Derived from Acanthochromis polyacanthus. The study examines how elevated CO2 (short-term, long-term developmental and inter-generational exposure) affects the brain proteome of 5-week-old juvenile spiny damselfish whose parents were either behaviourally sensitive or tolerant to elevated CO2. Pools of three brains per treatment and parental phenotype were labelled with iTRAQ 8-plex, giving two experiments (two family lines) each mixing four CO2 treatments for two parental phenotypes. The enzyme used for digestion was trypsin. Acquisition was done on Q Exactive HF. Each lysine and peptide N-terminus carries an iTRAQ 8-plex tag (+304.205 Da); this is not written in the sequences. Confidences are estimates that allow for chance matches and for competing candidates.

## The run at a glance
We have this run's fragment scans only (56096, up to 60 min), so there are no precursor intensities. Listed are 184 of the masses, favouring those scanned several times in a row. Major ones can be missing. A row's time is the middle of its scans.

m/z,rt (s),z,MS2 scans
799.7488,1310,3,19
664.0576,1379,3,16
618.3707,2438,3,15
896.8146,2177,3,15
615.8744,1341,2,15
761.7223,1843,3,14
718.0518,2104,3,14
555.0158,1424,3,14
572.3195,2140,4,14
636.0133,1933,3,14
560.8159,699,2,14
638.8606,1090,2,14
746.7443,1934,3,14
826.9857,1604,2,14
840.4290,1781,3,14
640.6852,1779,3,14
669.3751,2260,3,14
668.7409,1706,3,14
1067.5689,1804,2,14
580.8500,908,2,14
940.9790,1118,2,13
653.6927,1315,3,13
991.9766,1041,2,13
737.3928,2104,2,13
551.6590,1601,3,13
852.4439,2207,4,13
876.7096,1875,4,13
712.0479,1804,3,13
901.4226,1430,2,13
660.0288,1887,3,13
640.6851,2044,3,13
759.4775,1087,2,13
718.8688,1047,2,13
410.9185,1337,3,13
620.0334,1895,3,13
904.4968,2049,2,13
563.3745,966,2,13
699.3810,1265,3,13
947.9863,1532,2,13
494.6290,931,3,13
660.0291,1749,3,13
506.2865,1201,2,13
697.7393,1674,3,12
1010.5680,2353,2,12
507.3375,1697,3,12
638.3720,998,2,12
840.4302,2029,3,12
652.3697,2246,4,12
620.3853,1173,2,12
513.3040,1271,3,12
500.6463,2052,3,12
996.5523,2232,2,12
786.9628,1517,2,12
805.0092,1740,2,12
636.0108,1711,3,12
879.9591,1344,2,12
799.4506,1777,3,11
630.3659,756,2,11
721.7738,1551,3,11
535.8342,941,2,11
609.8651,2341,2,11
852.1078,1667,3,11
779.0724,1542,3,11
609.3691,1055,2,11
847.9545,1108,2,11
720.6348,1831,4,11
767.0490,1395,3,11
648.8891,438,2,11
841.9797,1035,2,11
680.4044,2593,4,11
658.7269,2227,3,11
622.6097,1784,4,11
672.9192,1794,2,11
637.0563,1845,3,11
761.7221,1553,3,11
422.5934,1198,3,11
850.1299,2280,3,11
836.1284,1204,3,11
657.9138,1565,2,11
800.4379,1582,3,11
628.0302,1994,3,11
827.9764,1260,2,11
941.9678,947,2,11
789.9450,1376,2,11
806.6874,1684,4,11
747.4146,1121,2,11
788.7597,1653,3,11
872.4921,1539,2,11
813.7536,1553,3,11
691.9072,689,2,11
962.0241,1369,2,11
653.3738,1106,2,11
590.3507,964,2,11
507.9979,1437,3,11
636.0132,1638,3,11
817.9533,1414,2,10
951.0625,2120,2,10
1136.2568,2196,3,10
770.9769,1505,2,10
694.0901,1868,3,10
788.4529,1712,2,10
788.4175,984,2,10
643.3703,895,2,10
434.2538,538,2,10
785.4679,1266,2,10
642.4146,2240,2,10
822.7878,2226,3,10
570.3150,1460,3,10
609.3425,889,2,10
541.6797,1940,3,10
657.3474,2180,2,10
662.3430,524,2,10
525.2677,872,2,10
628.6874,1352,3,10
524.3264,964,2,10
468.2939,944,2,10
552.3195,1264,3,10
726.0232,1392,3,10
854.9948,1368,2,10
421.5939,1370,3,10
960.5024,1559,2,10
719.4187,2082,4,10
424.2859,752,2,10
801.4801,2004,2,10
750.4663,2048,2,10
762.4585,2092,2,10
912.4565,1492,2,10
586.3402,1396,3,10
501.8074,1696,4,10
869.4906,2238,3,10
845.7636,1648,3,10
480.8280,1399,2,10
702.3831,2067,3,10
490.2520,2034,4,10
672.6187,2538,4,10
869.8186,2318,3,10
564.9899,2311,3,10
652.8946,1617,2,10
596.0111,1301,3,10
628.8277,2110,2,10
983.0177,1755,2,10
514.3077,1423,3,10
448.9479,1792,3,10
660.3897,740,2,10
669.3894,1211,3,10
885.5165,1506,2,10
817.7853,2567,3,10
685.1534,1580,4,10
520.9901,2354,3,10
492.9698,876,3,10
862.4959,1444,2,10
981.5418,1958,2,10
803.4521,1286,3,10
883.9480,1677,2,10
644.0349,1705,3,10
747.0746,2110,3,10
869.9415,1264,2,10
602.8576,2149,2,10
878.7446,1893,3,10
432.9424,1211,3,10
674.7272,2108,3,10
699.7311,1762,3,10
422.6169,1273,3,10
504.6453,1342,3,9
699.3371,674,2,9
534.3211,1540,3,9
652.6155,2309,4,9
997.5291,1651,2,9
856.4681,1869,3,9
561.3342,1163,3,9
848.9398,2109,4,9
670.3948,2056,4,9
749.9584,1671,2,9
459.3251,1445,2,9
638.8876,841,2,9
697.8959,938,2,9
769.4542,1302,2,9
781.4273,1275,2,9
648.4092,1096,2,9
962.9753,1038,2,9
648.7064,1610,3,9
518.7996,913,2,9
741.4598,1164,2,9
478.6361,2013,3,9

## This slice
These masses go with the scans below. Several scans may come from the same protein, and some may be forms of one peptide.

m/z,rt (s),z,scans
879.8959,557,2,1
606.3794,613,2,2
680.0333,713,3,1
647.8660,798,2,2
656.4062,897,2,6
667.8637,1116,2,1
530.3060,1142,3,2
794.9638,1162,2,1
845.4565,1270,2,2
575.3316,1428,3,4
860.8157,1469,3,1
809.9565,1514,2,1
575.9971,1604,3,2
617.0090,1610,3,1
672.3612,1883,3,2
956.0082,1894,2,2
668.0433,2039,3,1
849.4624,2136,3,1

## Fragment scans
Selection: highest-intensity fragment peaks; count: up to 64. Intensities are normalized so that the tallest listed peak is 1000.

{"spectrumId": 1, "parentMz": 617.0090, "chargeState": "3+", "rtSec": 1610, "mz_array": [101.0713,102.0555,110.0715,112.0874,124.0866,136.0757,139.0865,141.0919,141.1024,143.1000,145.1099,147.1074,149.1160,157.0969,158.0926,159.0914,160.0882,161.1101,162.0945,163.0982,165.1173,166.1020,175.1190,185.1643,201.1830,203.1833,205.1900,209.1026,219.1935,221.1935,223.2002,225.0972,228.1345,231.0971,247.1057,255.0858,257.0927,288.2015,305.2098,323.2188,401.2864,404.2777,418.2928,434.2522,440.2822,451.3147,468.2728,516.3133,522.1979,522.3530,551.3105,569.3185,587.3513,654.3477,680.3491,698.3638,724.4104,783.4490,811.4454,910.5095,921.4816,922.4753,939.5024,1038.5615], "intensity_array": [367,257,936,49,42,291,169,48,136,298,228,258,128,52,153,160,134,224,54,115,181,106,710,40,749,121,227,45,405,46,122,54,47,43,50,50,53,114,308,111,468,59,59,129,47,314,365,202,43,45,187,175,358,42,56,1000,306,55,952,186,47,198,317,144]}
Candidate: YTELVQSHADLLR
Confidence: 0.99
Could also be: none close
From: Huntingtin-interacting protein 1 (A0A3Q1ET91)
Labelled peaks: [(101.07, "imm Q"), (102.06, "imm E"), (110.07, "imm H"), (112.09, "imm R-NH3"), (136.08, "imm Y"), (158.09, "y1-NH3"), (175.12, "y1"), (209.10, "internal HA"), (225.10, "internal SH"), (228.13, "internal VQ"), (231.10, "internal TE"), (288.20, "y2"), (305.21, "cleaved tag"), (401.29, "y3"), (440.28, "a1"), (468.27, "b1"), (516.31, "y4"), (551.31, "b2-H2O"), (569.32, "b2"), (587.35, "y5"), (680.35, "b3-H2O"), (698.36, "b3"), (724.41, "y6"), (783.45, "a4"), (811.45, "b4"), (910.51, "b5"), (921.48, "y8-H2O"), (922.48, "y8-NH3"), (939.50, "y8"), (1038.56, "b6")]

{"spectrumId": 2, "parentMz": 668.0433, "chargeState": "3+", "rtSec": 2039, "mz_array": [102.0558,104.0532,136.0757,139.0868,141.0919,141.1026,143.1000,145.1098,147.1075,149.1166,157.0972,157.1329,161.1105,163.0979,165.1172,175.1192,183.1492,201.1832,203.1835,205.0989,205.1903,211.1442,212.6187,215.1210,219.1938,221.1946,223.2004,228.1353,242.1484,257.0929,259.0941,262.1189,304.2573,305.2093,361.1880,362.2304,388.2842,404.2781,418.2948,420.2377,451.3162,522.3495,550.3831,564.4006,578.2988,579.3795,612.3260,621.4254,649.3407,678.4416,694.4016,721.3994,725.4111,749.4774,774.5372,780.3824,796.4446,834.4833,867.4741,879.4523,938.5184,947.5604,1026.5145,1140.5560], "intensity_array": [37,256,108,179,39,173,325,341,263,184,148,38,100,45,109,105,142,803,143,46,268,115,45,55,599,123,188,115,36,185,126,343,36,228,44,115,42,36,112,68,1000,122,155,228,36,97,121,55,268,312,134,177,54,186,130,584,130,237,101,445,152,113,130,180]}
Candidate: DASAMVFNLAGAVK
Confidence: 0.99
Could also be: none close
From: Serine/threonine-protein kinase DCLK2 (A0A3Q1F9Q3)
Labelled peaks: [(104.05, "imm M"), (228.14, "internal GAV"), (242.15, "internal LAG"), (305.21, "cleaved tag"), (361.19, "internal VFN"), (420.24, "b1"), (451.32, "y1"), (550.38, "y2"), (578.30, "b3"), (621.43, "y3"), (649.34, "b4"), (678.44, "y4"), (749.48, "y5"), (780.38, "b5"), (879.45, "b6"), (1026.51, "b7"), (1140.56, "b8")]
Looks chimeric with: GYSIAAAFGSPIIK, charge 3, m/z 668.40; its peaks: y2 564.40, b3 612.33, b4 725.41, y4 774.54, b5 796.44, b7 938.52

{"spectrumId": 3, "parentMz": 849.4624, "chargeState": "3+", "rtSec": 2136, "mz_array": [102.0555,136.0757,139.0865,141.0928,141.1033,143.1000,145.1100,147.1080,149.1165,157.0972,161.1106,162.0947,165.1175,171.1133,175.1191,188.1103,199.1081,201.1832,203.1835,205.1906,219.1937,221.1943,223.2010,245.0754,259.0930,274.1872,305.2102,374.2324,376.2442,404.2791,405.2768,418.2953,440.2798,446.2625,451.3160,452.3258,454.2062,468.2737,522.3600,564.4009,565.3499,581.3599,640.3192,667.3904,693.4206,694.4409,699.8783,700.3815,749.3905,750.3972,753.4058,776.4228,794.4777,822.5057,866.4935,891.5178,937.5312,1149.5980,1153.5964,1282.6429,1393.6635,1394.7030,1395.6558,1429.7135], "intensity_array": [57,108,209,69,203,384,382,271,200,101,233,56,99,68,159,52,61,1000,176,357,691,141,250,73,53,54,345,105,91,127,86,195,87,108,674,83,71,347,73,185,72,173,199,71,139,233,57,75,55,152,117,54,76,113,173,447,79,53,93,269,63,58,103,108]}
Candidate: YLIQDTDEFILPTGANK
Confidence: 0.90
Could also be: none close
From: Mitochondrial import inner membrane translocase subunit TIM23 (A0A3Q1EBK4)
Labelled peaks: [(102.06, "imm E"), (136.08, "imm Y"), (305.21, "cleaved tag"), (440.28, "a1"), (446.26, "y6 2+"), (451.32, "y1"), (468.27, "b1"), (581.36, "b2"), (693.42, "y4"), (694.44, "b3"), (822.51, "b4"), (891.52, "y6"), (937.53, "b5"), (1153.60, "b7"), (1282.64, "b8"), (1429.71, "b9")]

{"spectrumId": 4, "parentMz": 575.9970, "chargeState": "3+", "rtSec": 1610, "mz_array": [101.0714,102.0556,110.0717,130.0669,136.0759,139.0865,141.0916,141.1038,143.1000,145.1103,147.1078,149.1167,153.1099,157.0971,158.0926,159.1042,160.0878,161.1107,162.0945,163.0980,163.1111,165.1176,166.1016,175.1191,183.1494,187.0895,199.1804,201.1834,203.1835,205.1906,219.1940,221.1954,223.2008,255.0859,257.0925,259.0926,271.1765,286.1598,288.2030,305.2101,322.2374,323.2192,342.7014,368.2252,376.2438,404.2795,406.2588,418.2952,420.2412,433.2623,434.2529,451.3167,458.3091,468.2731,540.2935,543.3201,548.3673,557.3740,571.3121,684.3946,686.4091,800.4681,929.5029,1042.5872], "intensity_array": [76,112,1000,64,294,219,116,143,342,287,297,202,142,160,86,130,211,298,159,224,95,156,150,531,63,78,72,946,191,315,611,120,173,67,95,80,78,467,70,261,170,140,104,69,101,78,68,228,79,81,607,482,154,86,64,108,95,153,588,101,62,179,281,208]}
Candidate: EHLIENEVAVLR
Confidence: 0.99
Could also be: none close
From: Serine/threonine-protein kinase DCLK2 (A0A3Q1F9Q3)
Labelled peaks: [(102.06, "imm E"), (110.07, "imm H"), (158.09, "y1-NH3"), (175.12, "y1"), (271.18, "y2-NH3"), (286.16, "b2 2+"), (288.20, "y2"), (305.21, "cleaved tag"), (342.70, "b3 2+"), (406.26, "a1"), (434.25, "b1"), (458.31, "y4"), (543.32, "a2"), (557.37, "y5"), (571.31, "b2"), (684.39, "b3"), (686.41, "y6"), (800.47, "y7"), (929.50, "y8"), (1042.59, "y9")]

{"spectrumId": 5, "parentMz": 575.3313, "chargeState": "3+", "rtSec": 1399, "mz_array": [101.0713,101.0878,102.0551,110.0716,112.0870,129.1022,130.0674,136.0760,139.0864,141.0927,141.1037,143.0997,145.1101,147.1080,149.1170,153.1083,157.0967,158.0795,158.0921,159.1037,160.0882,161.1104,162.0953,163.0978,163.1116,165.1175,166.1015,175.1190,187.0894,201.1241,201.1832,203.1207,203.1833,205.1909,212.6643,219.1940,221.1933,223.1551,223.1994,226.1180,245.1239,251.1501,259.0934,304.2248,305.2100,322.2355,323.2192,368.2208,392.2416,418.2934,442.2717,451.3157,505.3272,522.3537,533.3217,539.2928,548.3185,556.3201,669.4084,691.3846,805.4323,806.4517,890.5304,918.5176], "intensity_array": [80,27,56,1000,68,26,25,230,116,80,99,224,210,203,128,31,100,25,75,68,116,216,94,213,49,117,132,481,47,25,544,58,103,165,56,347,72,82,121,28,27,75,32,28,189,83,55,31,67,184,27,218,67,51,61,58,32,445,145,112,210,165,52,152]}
Candidate: SLADNLHLPQGVR
Confidence: 0.99
Could also be: none close
From: Serine/threonine-protein kinase DCLK2 (A0A3Q1F9Q3)
Labelled peaks: [(101.07, "imm Q"), (110.07, "imm H"), (112.09, "imm R-NH3"), (158.09, "y1-NH3"), (175.12, "y1"), (305.21, "cleaved tag"), (392.24, "b1"), (505.33, "b2"), (539.29, "y5-NH3"), (556.32, "y5"), (669.41, "y6"), (691.38, "b4"), (805.43, "b5"), (806.45, "y7"), (918.52, "b6")]

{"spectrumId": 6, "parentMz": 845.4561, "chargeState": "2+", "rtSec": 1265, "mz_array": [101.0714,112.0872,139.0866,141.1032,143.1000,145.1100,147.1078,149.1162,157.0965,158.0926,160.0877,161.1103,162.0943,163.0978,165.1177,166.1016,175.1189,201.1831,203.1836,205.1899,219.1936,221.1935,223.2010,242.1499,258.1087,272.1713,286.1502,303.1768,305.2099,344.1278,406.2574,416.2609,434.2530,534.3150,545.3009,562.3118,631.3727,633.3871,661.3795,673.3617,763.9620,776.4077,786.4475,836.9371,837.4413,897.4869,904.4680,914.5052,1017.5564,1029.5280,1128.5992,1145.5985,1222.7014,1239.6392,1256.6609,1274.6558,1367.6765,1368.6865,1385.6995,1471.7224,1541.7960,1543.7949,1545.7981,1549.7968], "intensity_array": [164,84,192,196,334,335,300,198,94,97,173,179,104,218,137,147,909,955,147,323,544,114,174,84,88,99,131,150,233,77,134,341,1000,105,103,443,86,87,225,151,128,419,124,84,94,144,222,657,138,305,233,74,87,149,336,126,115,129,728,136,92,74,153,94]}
Candidate: EQVDQLQELQR
Confidence: 0.99
Could also be: none close
From: Huntingtin-interacting protein 1 (A0A3Q1ET91)
Labelled peaks: [(101.07, "imm Q"), (112.09, "imm R-NH3"), (158.09, "y1-NH3"), (175.12, "y1"), (242.15, "internal QL"), (258.11, "internal QE"), (286.15, "y2-NH3"), (303.18, "y2"), (305.21, "cleaved tag"), (406.26, "a1"), (416.26, "y3"), (434.25, "b1"), (534.32, "a2"), (545.30, "y4"), (562.31, "b2"), (633.39, "a3"), (661.38, "b3"), (673.36, "y5"), (776.41, "b4"), (786.45, "y6"), (836.94, "parent-NH3 2+"), (837.44, "parent-NH3 2+ M+1"), (897.49, "y7-NH3"), (904.47, "b5"), (914.51, "y7"), (1017.56, "b6"), (1029.53, "y8"), (1128.60, "y9"), (1145.60, "b7"), (1239.64, "y10-NH3"), (1256.66, "y10"), (1274.66, "b8")]

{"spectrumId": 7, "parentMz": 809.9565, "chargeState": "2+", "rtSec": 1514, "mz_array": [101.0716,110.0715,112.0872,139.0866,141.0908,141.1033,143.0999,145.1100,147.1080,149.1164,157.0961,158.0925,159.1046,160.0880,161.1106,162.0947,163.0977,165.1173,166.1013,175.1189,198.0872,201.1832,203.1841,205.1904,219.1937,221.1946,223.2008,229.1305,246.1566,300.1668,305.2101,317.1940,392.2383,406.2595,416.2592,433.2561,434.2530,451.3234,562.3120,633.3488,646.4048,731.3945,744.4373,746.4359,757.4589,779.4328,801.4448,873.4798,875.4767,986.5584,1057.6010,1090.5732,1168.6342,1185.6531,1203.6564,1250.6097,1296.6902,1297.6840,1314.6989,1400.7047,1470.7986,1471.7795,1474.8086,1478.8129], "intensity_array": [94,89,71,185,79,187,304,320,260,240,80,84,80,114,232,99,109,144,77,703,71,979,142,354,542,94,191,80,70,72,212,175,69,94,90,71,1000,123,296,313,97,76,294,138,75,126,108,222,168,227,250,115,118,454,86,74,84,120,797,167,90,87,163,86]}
Candidate: EQALESQLVAAR
Confidence: 0.99
Could also be: none close
From: Huntingtin-interacting protein 1 (A0A3Q1ET91)
Labelled peaks: [(101.07, "imm Q"), (112.09, "imm R-NH3"), (158.09, "y1-NH3"), (175.12, "y1"), (229.13, "y2-NH3"), (246.16, "y2"), (300.17, "y3-NH3"), (305.21, "cleaved tag"), (317.19, "y3"), (406.26, "a1"), (416.26, "y4"), (434.25, "b1"), (562.31, "b2"), (633.35, "b3"), (744.44, "y7"), (746.44, "b4"), (801.44, "parent-NH3 2+"), (873.48, "y8"), (875.48, "b5"), (986.56, "y9"), (1057.60, "y10"), (1090.57, "b7"), (1168.63, "y11-NH3"), (1185.65, "y11"), (1203.66, "b8")]

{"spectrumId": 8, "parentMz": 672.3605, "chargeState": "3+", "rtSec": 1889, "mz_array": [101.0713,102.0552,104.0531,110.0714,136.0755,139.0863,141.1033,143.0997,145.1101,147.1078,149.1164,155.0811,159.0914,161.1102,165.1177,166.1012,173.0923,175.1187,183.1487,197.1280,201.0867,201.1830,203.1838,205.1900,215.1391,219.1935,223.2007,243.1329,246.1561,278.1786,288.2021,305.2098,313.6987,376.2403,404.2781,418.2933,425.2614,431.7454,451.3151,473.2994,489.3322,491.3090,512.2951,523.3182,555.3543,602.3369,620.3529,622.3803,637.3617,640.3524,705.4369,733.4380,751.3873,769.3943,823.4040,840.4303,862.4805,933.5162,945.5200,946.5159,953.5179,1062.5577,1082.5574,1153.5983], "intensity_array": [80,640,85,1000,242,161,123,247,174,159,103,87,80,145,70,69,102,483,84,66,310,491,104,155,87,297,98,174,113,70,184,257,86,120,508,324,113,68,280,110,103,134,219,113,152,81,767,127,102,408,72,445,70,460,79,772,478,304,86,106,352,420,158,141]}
Candidate: VSELEAELAEQSHLR
Confidence: 0.99
Could also be: none close
From: Huntingtin-interacting protein 1 (A0A3Q1ET91)
Labelled peaks: [(101.07, "imm Q"), (102.06, "imm E"), (110.07, "imm H"), (173.09, "internal EA-CO"), (175.12, "y1"), (201.09, "internal EA"), (215.14, "internal EL-CO"), (243.13, "internal EL"), (288.20, "y2"), (305.21, "cleaved tag"), (404.28, "b1"), (425.26, "y3"), (473.30, "b2-H2O"), (491.31, "b2"), (512.30, "y4"), (620.35, "b3"), (640.35, "y5"), (733.44, "b4"), (751.39, "y6-H2O"), (769.39, "y6"), (823.40, "y7-NH3"), (840.43, "y7"), (862.48, "b5"), (933.52, "b6"), (953.52, "y8"), (1062.56, "b7"), (1082.56, "y9"), (1153.60, "y10")]

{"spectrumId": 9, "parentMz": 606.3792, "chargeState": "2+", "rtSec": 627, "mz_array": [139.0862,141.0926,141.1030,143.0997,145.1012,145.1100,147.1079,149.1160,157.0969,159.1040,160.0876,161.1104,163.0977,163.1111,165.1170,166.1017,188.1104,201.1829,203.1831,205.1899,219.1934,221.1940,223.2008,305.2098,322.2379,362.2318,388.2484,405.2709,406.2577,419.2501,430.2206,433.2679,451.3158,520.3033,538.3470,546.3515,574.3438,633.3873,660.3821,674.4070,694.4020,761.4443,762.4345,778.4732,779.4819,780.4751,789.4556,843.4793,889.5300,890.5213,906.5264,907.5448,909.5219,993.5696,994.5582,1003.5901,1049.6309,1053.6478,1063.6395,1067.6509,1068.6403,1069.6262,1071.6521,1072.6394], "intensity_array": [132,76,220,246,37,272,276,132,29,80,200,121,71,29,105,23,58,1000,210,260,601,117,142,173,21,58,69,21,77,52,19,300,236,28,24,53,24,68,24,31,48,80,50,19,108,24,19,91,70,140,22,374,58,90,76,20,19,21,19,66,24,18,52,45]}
Candidate: GALAGSK
Confidence: 0.70
Could also be: none close
From: Si:dkey-12e7.4 (A0A3Q1GSH0), if the peptide is right
Labelled peaks: [(305.21, "cleaved tag"), (362.23, "b1"), (405.27, "a2"), (433.27, "b2"), (451.32, "y1"), (538.35, "y2"), (546.35, "b3"), (674.41, "b5"), (761.44, "b6"), (779.48, "y5")]

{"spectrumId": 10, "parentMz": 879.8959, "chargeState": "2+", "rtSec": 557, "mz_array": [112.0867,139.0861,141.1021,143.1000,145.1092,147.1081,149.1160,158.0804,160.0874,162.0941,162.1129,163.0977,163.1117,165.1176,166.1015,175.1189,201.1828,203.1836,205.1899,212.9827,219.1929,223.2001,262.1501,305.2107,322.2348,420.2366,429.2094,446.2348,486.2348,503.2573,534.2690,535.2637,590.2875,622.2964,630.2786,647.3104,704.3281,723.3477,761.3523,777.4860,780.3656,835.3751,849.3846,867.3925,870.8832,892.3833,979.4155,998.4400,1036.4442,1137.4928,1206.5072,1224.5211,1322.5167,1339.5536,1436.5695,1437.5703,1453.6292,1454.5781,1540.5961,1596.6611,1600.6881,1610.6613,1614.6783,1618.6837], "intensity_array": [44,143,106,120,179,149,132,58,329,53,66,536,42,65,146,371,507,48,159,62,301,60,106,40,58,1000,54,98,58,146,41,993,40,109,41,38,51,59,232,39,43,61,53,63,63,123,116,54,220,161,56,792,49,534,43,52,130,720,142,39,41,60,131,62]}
Candidate: DDSTGSMGGGSGPSSR
Confidence: 0.99
Could also be: none close
From: Serine/threonine-protein kinase DCLK2 (A0A3Q1F9Q3)
Labelled peaks: [(112.09, "imm R-NH3"), (175.12, "y1"), (262.15, "y2"), (305.21, "cleaved tag"), (420.24, "b1"), (429.21, "y4-NH3"), (446.23, "y4"), (486.23, "y5-NH3"), (503.26, "y5"), (535.26, "b2"), (590.29, "y6"), (622.30, "b3"), (630.28, "y7-NH3"), (647.31, "y7"), (704.33, "y8"), (723.35, "b4"), (761.35, "y9"), (780.37, "b5"), (849.38, "b6-H2O"), (867.39, "b6"), (870.88, "parent-H2O 2+"), (892.38, "y10"), (979.42, "y11"), (998.44, "b7"), (1036.44, "y12"), (1137.49, "y13"), (1206.51, "y14-H2O"), (1224.52, "y14"), (1322.52, "y15-NH3"), (1339.55, "y15")]

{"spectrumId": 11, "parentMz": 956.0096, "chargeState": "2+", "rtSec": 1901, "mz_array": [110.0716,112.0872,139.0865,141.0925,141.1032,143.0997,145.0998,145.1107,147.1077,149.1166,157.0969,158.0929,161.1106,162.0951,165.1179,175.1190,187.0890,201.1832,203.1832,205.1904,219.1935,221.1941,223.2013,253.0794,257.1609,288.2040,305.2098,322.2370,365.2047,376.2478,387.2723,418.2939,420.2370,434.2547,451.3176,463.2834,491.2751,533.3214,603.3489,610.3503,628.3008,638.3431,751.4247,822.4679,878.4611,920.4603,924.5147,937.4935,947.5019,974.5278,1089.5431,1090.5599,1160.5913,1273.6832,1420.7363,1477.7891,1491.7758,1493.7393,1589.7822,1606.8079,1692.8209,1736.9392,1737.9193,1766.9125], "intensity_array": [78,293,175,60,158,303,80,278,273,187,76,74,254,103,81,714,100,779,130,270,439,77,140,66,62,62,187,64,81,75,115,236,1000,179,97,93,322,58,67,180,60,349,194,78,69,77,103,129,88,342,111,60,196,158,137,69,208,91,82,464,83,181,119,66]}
Candidate: DAFLADNTGVSELVR
Confidence: 0.99
Could also be: none close
From: Huntingtin-interacting protein 1 (A0A3Q1ET91)
Labelled peaks: [(112.09, "imm R-NH3"), (158.09, "y1-NH3"), (175.12, "y1"), (257.16, "y2-NH3"), (387.27, "y3"), (420.24, "b1"), (463.28, "a2"), (491.28, "b2"), (603.35, "y5"), (610.35, "a3"), (638.34, "b3"), (751.42, "b4"), (822.47, "b5"), (937.49, "b6"), (947.50, "parent-NH3 2+"), (974.53, "y9"), (1089.54, "y10"), (1160.59, "y11"), (1273.68, "y12"), (1420.74, "y13"), (1491.78, "y14")]

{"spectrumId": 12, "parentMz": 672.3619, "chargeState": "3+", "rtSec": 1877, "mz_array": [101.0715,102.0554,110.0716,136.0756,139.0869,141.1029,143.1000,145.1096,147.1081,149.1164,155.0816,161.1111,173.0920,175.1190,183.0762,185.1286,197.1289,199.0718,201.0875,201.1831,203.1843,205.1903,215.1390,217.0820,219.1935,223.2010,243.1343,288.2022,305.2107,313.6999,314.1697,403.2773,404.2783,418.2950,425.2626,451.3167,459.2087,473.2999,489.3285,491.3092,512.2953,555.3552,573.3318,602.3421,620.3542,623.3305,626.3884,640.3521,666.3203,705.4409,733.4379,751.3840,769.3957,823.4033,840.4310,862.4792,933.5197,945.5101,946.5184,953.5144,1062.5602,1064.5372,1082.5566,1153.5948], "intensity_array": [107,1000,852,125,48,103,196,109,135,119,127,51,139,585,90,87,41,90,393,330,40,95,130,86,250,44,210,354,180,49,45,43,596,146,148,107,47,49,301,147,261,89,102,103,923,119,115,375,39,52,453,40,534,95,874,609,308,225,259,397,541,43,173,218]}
Same precursor as scan 8 and at about the same time. Recurring here: that scan's y3, y4, y5, y6, y7, y8, y9 and y10.
Candidate: VSELEAELAEQSHLR
Confidence: 0.99
Could also be: none close
From: Huntingtin-interacting protein 1 (A0A3Q1ET91)
Labelled peaks: [(101.07, "imm Q"), (102.06, "imm E"), (110.07, "imm H"), (173.09, "internal EA-CO"), (175.12, "y1"), (183.08, "internal EA-H2O"), (185.13, "internal LA"), (199.07, "internal SE-H2O"), (201.09, "internal EA"), (215.14, "internal EL-CO"), (217.08, "internal SE"), (243.13, "internal EL"), (288.20, "y2"), (305.21, "cleaved tag"), (314.17, "internal LEA"), (404.28, "b1"), (425.26, "y3"), (459.21, "internal SELE"), (473.30, "b2-H2O"), (491.31, "b2"), (512.30, "y4"), (602.34, "b3-H2O"), (620.35, "b3"), (623.33, "y5-NH3"), (640.35, "y5"), (705.44, "a4"), (733.44, "b4"), (751.38, "y6-H2O"), (769.40, "y6"), (823.40, "y7-NH3"), (840.43, "y7"), (862.48, "b5"), (933.52, "b6"), (953.51, "y8"), (1062.56, "b7"), (1064.54, "y9-H2O"), (1082.56, "y9"), (1153.59, "y10")]

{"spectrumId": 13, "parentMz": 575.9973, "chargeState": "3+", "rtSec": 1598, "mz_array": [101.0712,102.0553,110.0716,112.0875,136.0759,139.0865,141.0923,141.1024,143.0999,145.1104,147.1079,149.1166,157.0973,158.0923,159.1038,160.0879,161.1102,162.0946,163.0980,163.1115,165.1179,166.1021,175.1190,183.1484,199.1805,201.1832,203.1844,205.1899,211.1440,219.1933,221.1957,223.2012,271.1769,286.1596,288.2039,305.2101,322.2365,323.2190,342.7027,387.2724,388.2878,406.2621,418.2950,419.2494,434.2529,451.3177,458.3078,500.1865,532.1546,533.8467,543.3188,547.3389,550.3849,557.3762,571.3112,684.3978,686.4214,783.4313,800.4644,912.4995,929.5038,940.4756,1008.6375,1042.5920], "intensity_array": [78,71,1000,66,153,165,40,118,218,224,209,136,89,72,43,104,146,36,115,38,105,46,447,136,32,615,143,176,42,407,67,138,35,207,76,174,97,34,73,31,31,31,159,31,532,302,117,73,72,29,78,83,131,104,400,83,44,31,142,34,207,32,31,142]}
The same precursor as scan 4 and at about the same time. Shared peaks include scan 4's y1, y2, y4, y5, y6, y7, y8 and y9.
Candidate: EHLIENEVAVLR
Confidence: 0.99
Could also be: none close
From: Serine/threonine-protein kinase DCLK2 (A0A3Q1F9Q3)
Labelled peaks: [(102.06, "imm E"), (110.07, "imm H"), (112.09, "imm R-NH3"), (158.09, "y1-NH3"), (175.12, "y1"), (271.18, "y2-NH3"), (286.16, "b2 2+"), (288.20, "y2"), (305.21, "cleaved tag"), (342.70, "b3 2+"), (387.27, "y3"), (406.26, "a1"), (434.25, "b1"), (458.31, "y4"), (543.32, "a2"), (557.38, "y5"), (571.31, "b2"), (684.40, "b3"), (686.42, "y6"), (783.43, "y7-NH3"), (800.46, "y7"), (929.50, "y8"), (1042.59, "y9")]

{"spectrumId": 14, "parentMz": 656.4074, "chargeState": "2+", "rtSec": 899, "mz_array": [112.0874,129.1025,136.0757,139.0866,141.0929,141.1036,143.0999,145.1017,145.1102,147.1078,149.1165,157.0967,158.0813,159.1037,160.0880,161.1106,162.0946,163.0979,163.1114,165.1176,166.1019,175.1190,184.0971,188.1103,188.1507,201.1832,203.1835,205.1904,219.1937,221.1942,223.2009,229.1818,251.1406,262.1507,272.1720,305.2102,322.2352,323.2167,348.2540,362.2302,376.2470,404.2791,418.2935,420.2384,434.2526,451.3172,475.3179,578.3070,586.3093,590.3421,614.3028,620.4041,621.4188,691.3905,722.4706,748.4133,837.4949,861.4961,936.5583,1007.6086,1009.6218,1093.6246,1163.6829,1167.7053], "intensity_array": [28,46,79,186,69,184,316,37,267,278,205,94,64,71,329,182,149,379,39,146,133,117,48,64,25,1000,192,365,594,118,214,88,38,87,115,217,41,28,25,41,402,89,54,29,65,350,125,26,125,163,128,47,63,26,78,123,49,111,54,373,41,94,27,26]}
Candidate: AVDTGIK
Confidence: 0.99
Could also be: none close
From: Huntingtin-interacting protein 1 (A0A3Q1ET91)
Labelled peaks: [(305.21, "cleaved tag"), (348.25, "a1"), (376.25, "b1"), (451.32, "y1"), (475.32, "b2"), (590.34, "b3"), (621.42, "y3"), (691.39, "b4"), (722.47, "y4"), (748.41, "b5"), (837.49, "y5"), (861.50, "b6"), (936.56, "y6")]

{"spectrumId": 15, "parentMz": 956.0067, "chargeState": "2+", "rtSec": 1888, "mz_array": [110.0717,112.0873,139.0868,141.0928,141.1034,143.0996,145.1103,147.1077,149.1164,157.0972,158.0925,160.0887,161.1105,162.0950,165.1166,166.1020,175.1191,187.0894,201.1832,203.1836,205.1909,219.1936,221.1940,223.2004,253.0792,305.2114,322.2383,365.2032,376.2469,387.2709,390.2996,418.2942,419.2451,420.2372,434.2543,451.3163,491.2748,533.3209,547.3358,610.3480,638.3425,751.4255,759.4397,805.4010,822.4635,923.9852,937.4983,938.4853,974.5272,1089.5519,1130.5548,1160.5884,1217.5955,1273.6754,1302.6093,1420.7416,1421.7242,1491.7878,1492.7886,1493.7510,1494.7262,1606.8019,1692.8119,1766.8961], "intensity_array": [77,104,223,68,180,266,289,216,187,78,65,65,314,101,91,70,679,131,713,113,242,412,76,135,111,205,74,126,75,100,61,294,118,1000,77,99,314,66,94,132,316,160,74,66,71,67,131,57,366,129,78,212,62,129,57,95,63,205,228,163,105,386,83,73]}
Same precursor as scan 11 and at about the same time. Shared peaks include that scan's y1, y3, y9, y10, y11, y12, y13 and y14.
Candidate: DAFLADNTGVSELVR
Confidence: 0.99
Could also be: none close
From: Huntingtin-interacting protein 1 (A0A3Q1ET91)
Labelled peaks: [(112.09, "imm R-NH3"), (158.09, "y1-NH3"), (175.12, "y1"), (305.21, "cleaved tag"), (387.27, "y3"), (420.24, "b1"), (491.27, "b2"), (610.35, "a3"), (638.34, "b3"), (751.43, "b4"), (759.44, "y7"), (822.46, "b5"), (937.50, "b6"), (974.53, "y9"), (1089.55, "y10"), (1160.59, "y11"), (1273.68, "y12"), (1420.74, "y13"), (1491.79, "y14"), (1492.79, "y14 M+1")]

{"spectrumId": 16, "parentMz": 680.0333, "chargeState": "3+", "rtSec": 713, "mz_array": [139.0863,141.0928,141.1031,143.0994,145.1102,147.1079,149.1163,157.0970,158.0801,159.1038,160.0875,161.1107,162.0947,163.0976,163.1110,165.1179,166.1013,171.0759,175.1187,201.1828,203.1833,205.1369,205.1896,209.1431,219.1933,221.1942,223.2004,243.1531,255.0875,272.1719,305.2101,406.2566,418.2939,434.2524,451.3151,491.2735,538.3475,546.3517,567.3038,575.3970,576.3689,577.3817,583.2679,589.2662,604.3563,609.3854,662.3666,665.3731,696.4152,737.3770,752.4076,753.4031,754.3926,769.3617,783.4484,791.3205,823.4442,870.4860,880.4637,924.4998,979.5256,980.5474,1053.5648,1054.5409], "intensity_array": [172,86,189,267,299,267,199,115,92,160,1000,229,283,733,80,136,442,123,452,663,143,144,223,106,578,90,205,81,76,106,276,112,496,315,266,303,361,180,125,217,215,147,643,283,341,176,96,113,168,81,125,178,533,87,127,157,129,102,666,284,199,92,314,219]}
Candidate: TSTASAGVSTSSSASK at M+1
Confidence: 0.99
Could also be: none close
From: Serine/threonine-protein kinase DCLK2 (A0A3Q1F9Q3)
Labelled peaks: [(305.21, "cleaved tag"), (406.26, "b1"), (451.32, "y1"), (538.35, "y2"), (609.39, "y3"), (665.37, "b4"), (696.42, "y4"), (752.41, "b5"), (783.45, "y5"), (823.44, "b6"), (870.49, "y6"), (880.46, "b7"), (979.53, "b8")]

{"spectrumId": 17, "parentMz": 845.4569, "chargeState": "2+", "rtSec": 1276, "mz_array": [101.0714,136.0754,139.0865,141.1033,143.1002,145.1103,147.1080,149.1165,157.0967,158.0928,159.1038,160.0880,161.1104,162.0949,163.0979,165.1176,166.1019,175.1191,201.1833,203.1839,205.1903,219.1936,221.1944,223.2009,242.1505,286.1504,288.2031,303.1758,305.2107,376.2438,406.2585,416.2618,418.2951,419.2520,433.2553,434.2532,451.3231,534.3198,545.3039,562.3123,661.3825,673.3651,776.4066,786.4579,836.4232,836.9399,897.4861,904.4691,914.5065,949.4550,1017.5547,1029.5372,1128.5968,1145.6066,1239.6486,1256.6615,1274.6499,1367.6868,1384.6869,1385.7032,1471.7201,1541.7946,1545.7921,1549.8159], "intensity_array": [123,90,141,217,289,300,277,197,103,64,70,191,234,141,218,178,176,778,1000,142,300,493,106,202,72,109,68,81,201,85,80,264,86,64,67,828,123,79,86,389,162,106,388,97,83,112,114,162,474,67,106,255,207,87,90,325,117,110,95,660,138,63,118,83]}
Same precursor as scan 6 and at about the same time. Shared peaks include scan 6's y3, y4, y5, y6, y7, y8, y9 and y10.
Candidate: EQVDQLQELQR
Confidence: 0.99
Could also be: none close
From: Huntingtin-interacting protein 1 (A0A3Q1ET91)
Labelled peaks: [(101.07, "imm Q"), (158.09, "y1-NH3"), (175.12, "y1"), (242.15, "internal QL"), (286.15, "y2-NH3"), (303.18, "y2"), (305.21, "cleaved tag"), (406.26, "a1"), (416.26, "y3"), (434.25, "b1"), (534.32, "a2"), (545.30, "y4"), (562.31, "b2"), (661.38, "b3"), (673.37, "y5"), (776.41, "b4"), (786.46, "y6"), (836.94, "parent-NH3 2+"), (897.49, "y7-NH3"), (904.47, "b5"), (914.51, "y7"), (1017.55, "b6"), (1029.54, "y8"), (1128.60, "y9"), (1145.61, "b7"), (1239.65, "y10-NH3"), (1256.66, "y10"), (1274.65, "b8")]

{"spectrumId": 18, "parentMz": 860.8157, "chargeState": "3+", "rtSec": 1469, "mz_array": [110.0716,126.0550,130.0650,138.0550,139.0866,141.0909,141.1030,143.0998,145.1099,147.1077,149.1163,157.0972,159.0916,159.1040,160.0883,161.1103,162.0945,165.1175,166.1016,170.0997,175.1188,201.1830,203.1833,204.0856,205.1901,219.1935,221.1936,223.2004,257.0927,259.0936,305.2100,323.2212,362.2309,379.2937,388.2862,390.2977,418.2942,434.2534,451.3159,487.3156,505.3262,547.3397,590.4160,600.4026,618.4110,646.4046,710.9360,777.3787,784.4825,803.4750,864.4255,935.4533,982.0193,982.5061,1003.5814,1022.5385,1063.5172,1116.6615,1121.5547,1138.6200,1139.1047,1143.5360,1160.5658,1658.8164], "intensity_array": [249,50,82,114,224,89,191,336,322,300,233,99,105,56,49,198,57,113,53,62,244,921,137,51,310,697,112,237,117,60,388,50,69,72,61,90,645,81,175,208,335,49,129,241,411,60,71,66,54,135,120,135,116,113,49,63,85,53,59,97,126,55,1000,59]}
Candidate: ISIPSWKPGAASGTGAAGSTR
Confidence: 0.90
Could also be: none close
From: Serine/threonine-protein kinase DCLK2 (A0A3Q1F9Q3)
Labelled peaks: [(159.09, "imm W"), (175.12, "y1"), (305.21, "cleaved tag"), (390.30, "a1"), (418.29, "b1"), (487.32, "b2-H2O"), (505.33, "b2"), (590.42, "a3"), (600.40, "b3-H2O"), (618.41, "b3"), (710.94, "b7 2+"), (777.38, "y9"), (784.48, "b5-H2O"), (803.48, "internal PSWK"), (864.43, "y10"), (935.45, "y11"), (982.02, "y18 2+"), (1063.52, "y13"), (1143.54, "y14-NH3"), (1160.57, "y14")]

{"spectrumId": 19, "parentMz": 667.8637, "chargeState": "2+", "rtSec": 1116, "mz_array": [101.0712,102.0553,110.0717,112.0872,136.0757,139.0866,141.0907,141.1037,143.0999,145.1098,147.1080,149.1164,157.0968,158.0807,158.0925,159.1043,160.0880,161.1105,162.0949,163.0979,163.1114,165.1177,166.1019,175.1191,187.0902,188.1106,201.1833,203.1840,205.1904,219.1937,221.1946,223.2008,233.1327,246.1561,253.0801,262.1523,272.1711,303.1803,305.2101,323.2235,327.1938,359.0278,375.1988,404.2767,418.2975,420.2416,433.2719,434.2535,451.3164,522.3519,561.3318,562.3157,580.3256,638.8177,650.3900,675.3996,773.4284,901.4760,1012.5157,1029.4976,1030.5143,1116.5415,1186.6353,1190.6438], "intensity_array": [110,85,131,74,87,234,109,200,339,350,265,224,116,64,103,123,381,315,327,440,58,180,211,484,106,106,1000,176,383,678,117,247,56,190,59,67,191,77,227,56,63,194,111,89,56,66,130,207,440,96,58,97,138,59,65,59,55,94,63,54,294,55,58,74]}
Candidate: EQILGDEAR
Confidence: 0.85
Could also be: none close
From: Mannosyl-oligosaccharide glucosidase (A0A3Q1HTL7)
Labelled peaks: [(101.07, "imm Q"), (102.06, "imm E"), (112.09, "imm R-NH3"), (158.09, "y1-NH3"), (175.12, "y1"), (246.16, "y2"), (375.20, "y3"), (434.25, "b1"), (562.32, "b2"), (675.40, "b3"), (901.48, "y8")]

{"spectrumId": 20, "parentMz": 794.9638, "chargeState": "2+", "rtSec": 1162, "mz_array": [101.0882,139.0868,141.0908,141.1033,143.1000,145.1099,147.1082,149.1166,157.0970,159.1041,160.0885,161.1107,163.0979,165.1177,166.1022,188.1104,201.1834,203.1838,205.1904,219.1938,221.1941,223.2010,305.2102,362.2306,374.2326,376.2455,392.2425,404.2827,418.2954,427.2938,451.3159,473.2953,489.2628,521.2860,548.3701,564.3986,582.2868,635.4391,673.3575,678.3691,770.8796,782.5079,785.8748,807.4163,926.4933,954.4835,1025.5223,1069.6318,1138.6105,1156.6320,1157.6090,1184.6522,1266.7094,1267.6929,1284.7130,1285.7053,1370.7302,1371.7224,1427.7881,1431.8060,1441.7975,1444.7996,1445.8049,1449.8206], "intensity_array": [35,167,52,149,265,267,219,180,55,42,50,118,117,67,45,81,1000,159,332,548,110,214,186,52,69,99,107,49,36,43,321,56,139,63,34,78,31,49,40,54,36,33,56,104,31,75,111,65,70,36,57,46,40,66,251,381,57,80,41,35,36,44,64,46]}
Candidate: STGQEFALK
Confidence: 0.90
Could also be: none close
From: Serine/threonine-protein kinase DCLK2 (A0A3Q1F9Q3)
Labelled peaks: [(305.21, "cleaved tag"), (392.24, "b1"), (451.32, "y1"), (564.40, "y2"), (635.44, "y3"), (678.37, "b4"), (782.51, "y4"), (807.42, "b5"), (926.49, "a6"), (954.48, "b6"), (1025.52, "b7"), (1138.61, "b8")]

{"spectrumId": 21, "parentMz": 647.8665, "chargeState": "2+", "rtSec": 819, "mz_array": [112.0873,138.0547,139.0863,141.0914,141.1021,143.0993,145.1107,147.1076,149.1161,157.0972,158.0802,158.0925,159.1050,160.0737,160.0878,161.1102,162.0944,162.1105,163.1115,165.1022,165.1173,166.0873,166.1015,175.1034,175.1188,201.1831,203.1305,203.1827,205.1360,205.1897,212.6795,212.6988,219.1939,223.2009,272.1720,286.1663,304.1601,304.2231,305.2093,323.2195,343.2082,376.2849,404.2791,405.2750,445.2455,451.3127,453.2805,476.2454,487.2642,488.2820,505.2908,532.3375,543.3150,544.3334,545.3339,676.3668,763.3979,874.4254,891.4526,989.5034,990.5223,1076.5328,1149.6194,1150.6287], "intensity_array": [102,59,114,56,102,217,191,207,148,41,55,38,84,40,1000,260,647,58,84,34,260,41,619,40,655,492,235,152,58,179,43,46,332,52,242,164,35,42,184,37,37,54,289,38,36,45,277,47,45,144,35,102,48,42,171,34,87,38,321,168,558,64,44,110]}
Candidate: VQSSLATER
Confidence: 0.99
Could also be: none close
From: Huntingtin-interacting protein 1 (A0A3Q1ET91)
Labelled peaks: [(112.09, "imm R-NH3"), (158.09, "y1-NH3"), (175.12, "y1"), (286.17, "y5-H2O 2+"), (304.16, "y2"), (376.28, "a1"), (404.28, "b1"), (476.25, "y4"), (532.34, "b2"), (676.37, "y6"), (763.40, "y7"), (874.43, "y8-NH3"), (891.45, "y8")]

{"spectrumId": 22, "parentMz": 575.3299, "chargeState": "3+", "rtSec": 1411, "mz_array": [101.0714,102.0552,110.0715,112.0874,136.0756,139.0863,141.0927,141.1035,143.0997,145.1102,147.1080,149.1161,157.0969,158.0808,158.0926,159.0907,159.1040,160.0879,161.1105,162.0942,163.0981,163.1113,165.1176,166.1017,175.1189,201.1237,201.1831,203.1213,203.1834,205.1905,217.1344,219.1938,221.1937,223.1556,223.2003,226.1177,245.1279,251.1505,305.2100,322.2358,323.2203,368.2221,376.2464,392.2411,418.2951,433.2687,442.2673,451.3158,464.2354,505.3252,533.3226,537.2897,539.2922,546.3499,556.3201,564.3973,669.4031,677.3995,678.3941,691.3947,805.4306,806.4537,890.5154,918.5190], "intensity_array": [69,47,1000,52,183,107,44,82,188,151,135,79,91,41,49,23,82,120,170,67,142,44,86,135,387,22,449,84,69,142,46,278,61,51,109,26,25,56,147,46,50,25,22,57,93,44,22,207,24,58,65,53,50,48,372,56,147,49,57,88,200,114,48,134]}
The same precursor as scan 5 and at about the same time. Shared peaks include scan 5's b2, b4, b5, b6, y1, y5, y6 and y7.
Candidate: SLADNLHLPQGVR
Confidence: 0.99
Could also be: none close
From: Serine/threonine-protein kinase DCLK2 (A0A3Q1F9Q3)
Labelled peaks: [(101.07, "imm Q"), (110.07, "imm H"), (112.09, "imm R-NH3"), (158.09, "y1-NH3"), (175.12, "y1"), (305.21, "cleaved tag"), (392.24, "b1"), (505.33, "b2"), (539.29, "y5-NH3"), (556.32, "y5"), (669.40, "y6"), (691.39, "b4"), (805.43, "b5"), (806.45, "y7"), (918.52, "b6")]

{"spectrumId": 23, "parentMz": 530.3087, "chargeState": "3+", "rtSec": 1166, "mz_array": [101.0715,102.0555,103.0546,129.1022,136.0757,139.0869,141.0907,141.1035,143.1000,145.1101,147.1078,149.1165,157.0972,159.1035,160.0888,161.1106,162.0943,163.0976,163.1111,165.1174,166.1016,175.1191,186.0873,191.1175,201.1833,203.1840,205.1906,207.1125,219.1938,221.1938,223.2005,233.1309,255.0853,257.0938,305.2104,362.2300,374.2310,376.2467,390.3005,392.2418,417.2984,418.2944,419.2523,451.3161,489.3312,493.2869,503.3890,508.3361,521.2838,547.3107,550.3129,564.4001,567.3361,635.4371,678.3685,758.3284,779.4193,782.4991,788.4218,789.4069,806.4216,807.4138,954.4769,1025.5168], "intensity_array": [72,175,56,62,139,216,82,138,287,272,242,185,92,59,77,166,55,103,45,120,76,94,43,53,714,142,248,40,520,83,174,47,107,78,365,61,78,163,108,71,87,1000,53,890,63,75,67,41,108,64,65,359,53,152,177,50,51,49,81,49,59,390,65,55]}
The same neutral mass as scan 20, in a different charge state and at about the same time. The peaks in common include that scan's b4, b5, b6, b7, y1, y2, y3 and y4.
Candidate: STGQEFALK
Confidence: 0.99
Could also be: none close
From: Serine/threonine-protein kinase DCLK2 (A0A3Q1F9Q3)
Labelled peaks: [(101.07, "imm Q"), (102.06, "imm E"), (305.21, "cleaved tag"), (392.24, "b1"), (451.32, "y1"), (493.29, "b2"), (550.31, "b3"), (564.40, "y2"), (635.44, "y3"), (678.37, "b4"), (779.42, "a5"), (782.50, "y4"), (789.41, "b5-H2O"), (807.41, "b5"), (954.48, "b6"), (1025.52, "b7")]

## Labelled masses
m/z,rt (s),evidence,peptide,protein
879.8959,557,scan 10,DDSTGSMGGGSGPSSR,Serine/threonine-protein kinase DCLK2 (A0A3Q1F9Q3)
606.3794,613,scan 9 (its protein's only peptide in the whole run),GALAGSK (uncertain),"Si:dkey-12e7.4 (A0A3Q1GSH0), if the peptide is right (rests on one peptide)"
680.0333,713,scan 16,TSTASAGVSTSSSASK at M+1,Serine/threonine-protein kinase DCLK2 (A0A3Q1F9Q3)
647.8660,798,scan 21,VQSSLATER,Huntingtin-interacting protein 1 (A0A3Q1ET91)
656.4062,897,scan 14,AVDTGIK,Huntingtin-interacting protein 1 (A0A3Q1ET91)
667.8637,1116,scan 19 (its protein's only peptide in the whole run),EQILGDEAR,Mannosyl-oligosaccharide glucosidase (A0A3Q1HTL7) (rests on one peptide)
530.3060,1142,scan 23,STGQEFALK,Serine/threonine-protein kinase DCLK2 (A0A3Q1F9Q3)
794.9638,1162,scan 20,STGQEFALK,Serine/threonine-protein kinase DCLK2 (A0A3Q1F9Q3)
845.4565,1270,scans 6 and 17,EQVDQLQELQR,Huntingtin-interacting protein 1 (A0A3Q1ET91)
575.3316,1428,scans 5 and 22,SLADNLHLPQGVR,Serine/threonine-protein kinase DCLK2 (A0A3Q1F9Q3)
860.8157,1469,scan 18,ISIPSWKPGAASGTGAAGSTR,Serine/threonine-protein kinase DCLK2 (A0A3Q1F9Q3)
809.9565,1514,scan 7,EQALESQLVAAR,Huntingtin-interacting protein 1 (A0A3Q1ET91)
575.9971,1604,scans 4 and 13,EHLIENEVAVLR,Serine/threonine-protein kinase DCLK2 (A0A3Q1F9Q3)
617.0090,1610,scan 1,YTELVQSHADLLR,Huntingtin-interacting protein 1 (A0A3Q1ET91)
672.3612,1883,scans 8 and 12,VSELEAELAEQSHLR,Huntingtin-interacting protein 1 (A0A3Q1ET91)
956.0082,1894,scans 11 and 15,DAFLADNTGVSELVR,Huntingtin-interacting protein 1 (A0A3Q1ET91)
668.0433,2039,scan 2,DASAMVFNLAGAVK,Serine/threonine-protein kinase DCLK2 (A0A3Q1F9Q3)
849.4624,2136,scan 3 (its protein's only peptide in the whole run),YLIQDTDEFILPTGANK,Mitochondrial import inner membrane translocase subunit TIM23 (A0A3Q1EBK4) (rests on one peptide)

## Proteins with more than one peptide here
- Scans 1, 6, 7, 8, 11, 12, 14, 15, 17 and 21: 7 peptides of Huntingtin-interacting protein 1 (A0A3Q1ET91). These scans cover residues 409-423, 475-487, 530-540, 601-609, 630-641, 697-711 and 831-837 of its 1047 residues.
- Scans 2, 4, 5, 10, 13, 16, 18, 20, 22 and 23: 7 peptides of Serine/threonine-protein kinase DCLK2 (A0A3Q1F9Q3). These scans cover residues 29-44, 113-125, 164-200, 446-454, 465-476 and 522-535 of its 724 residues.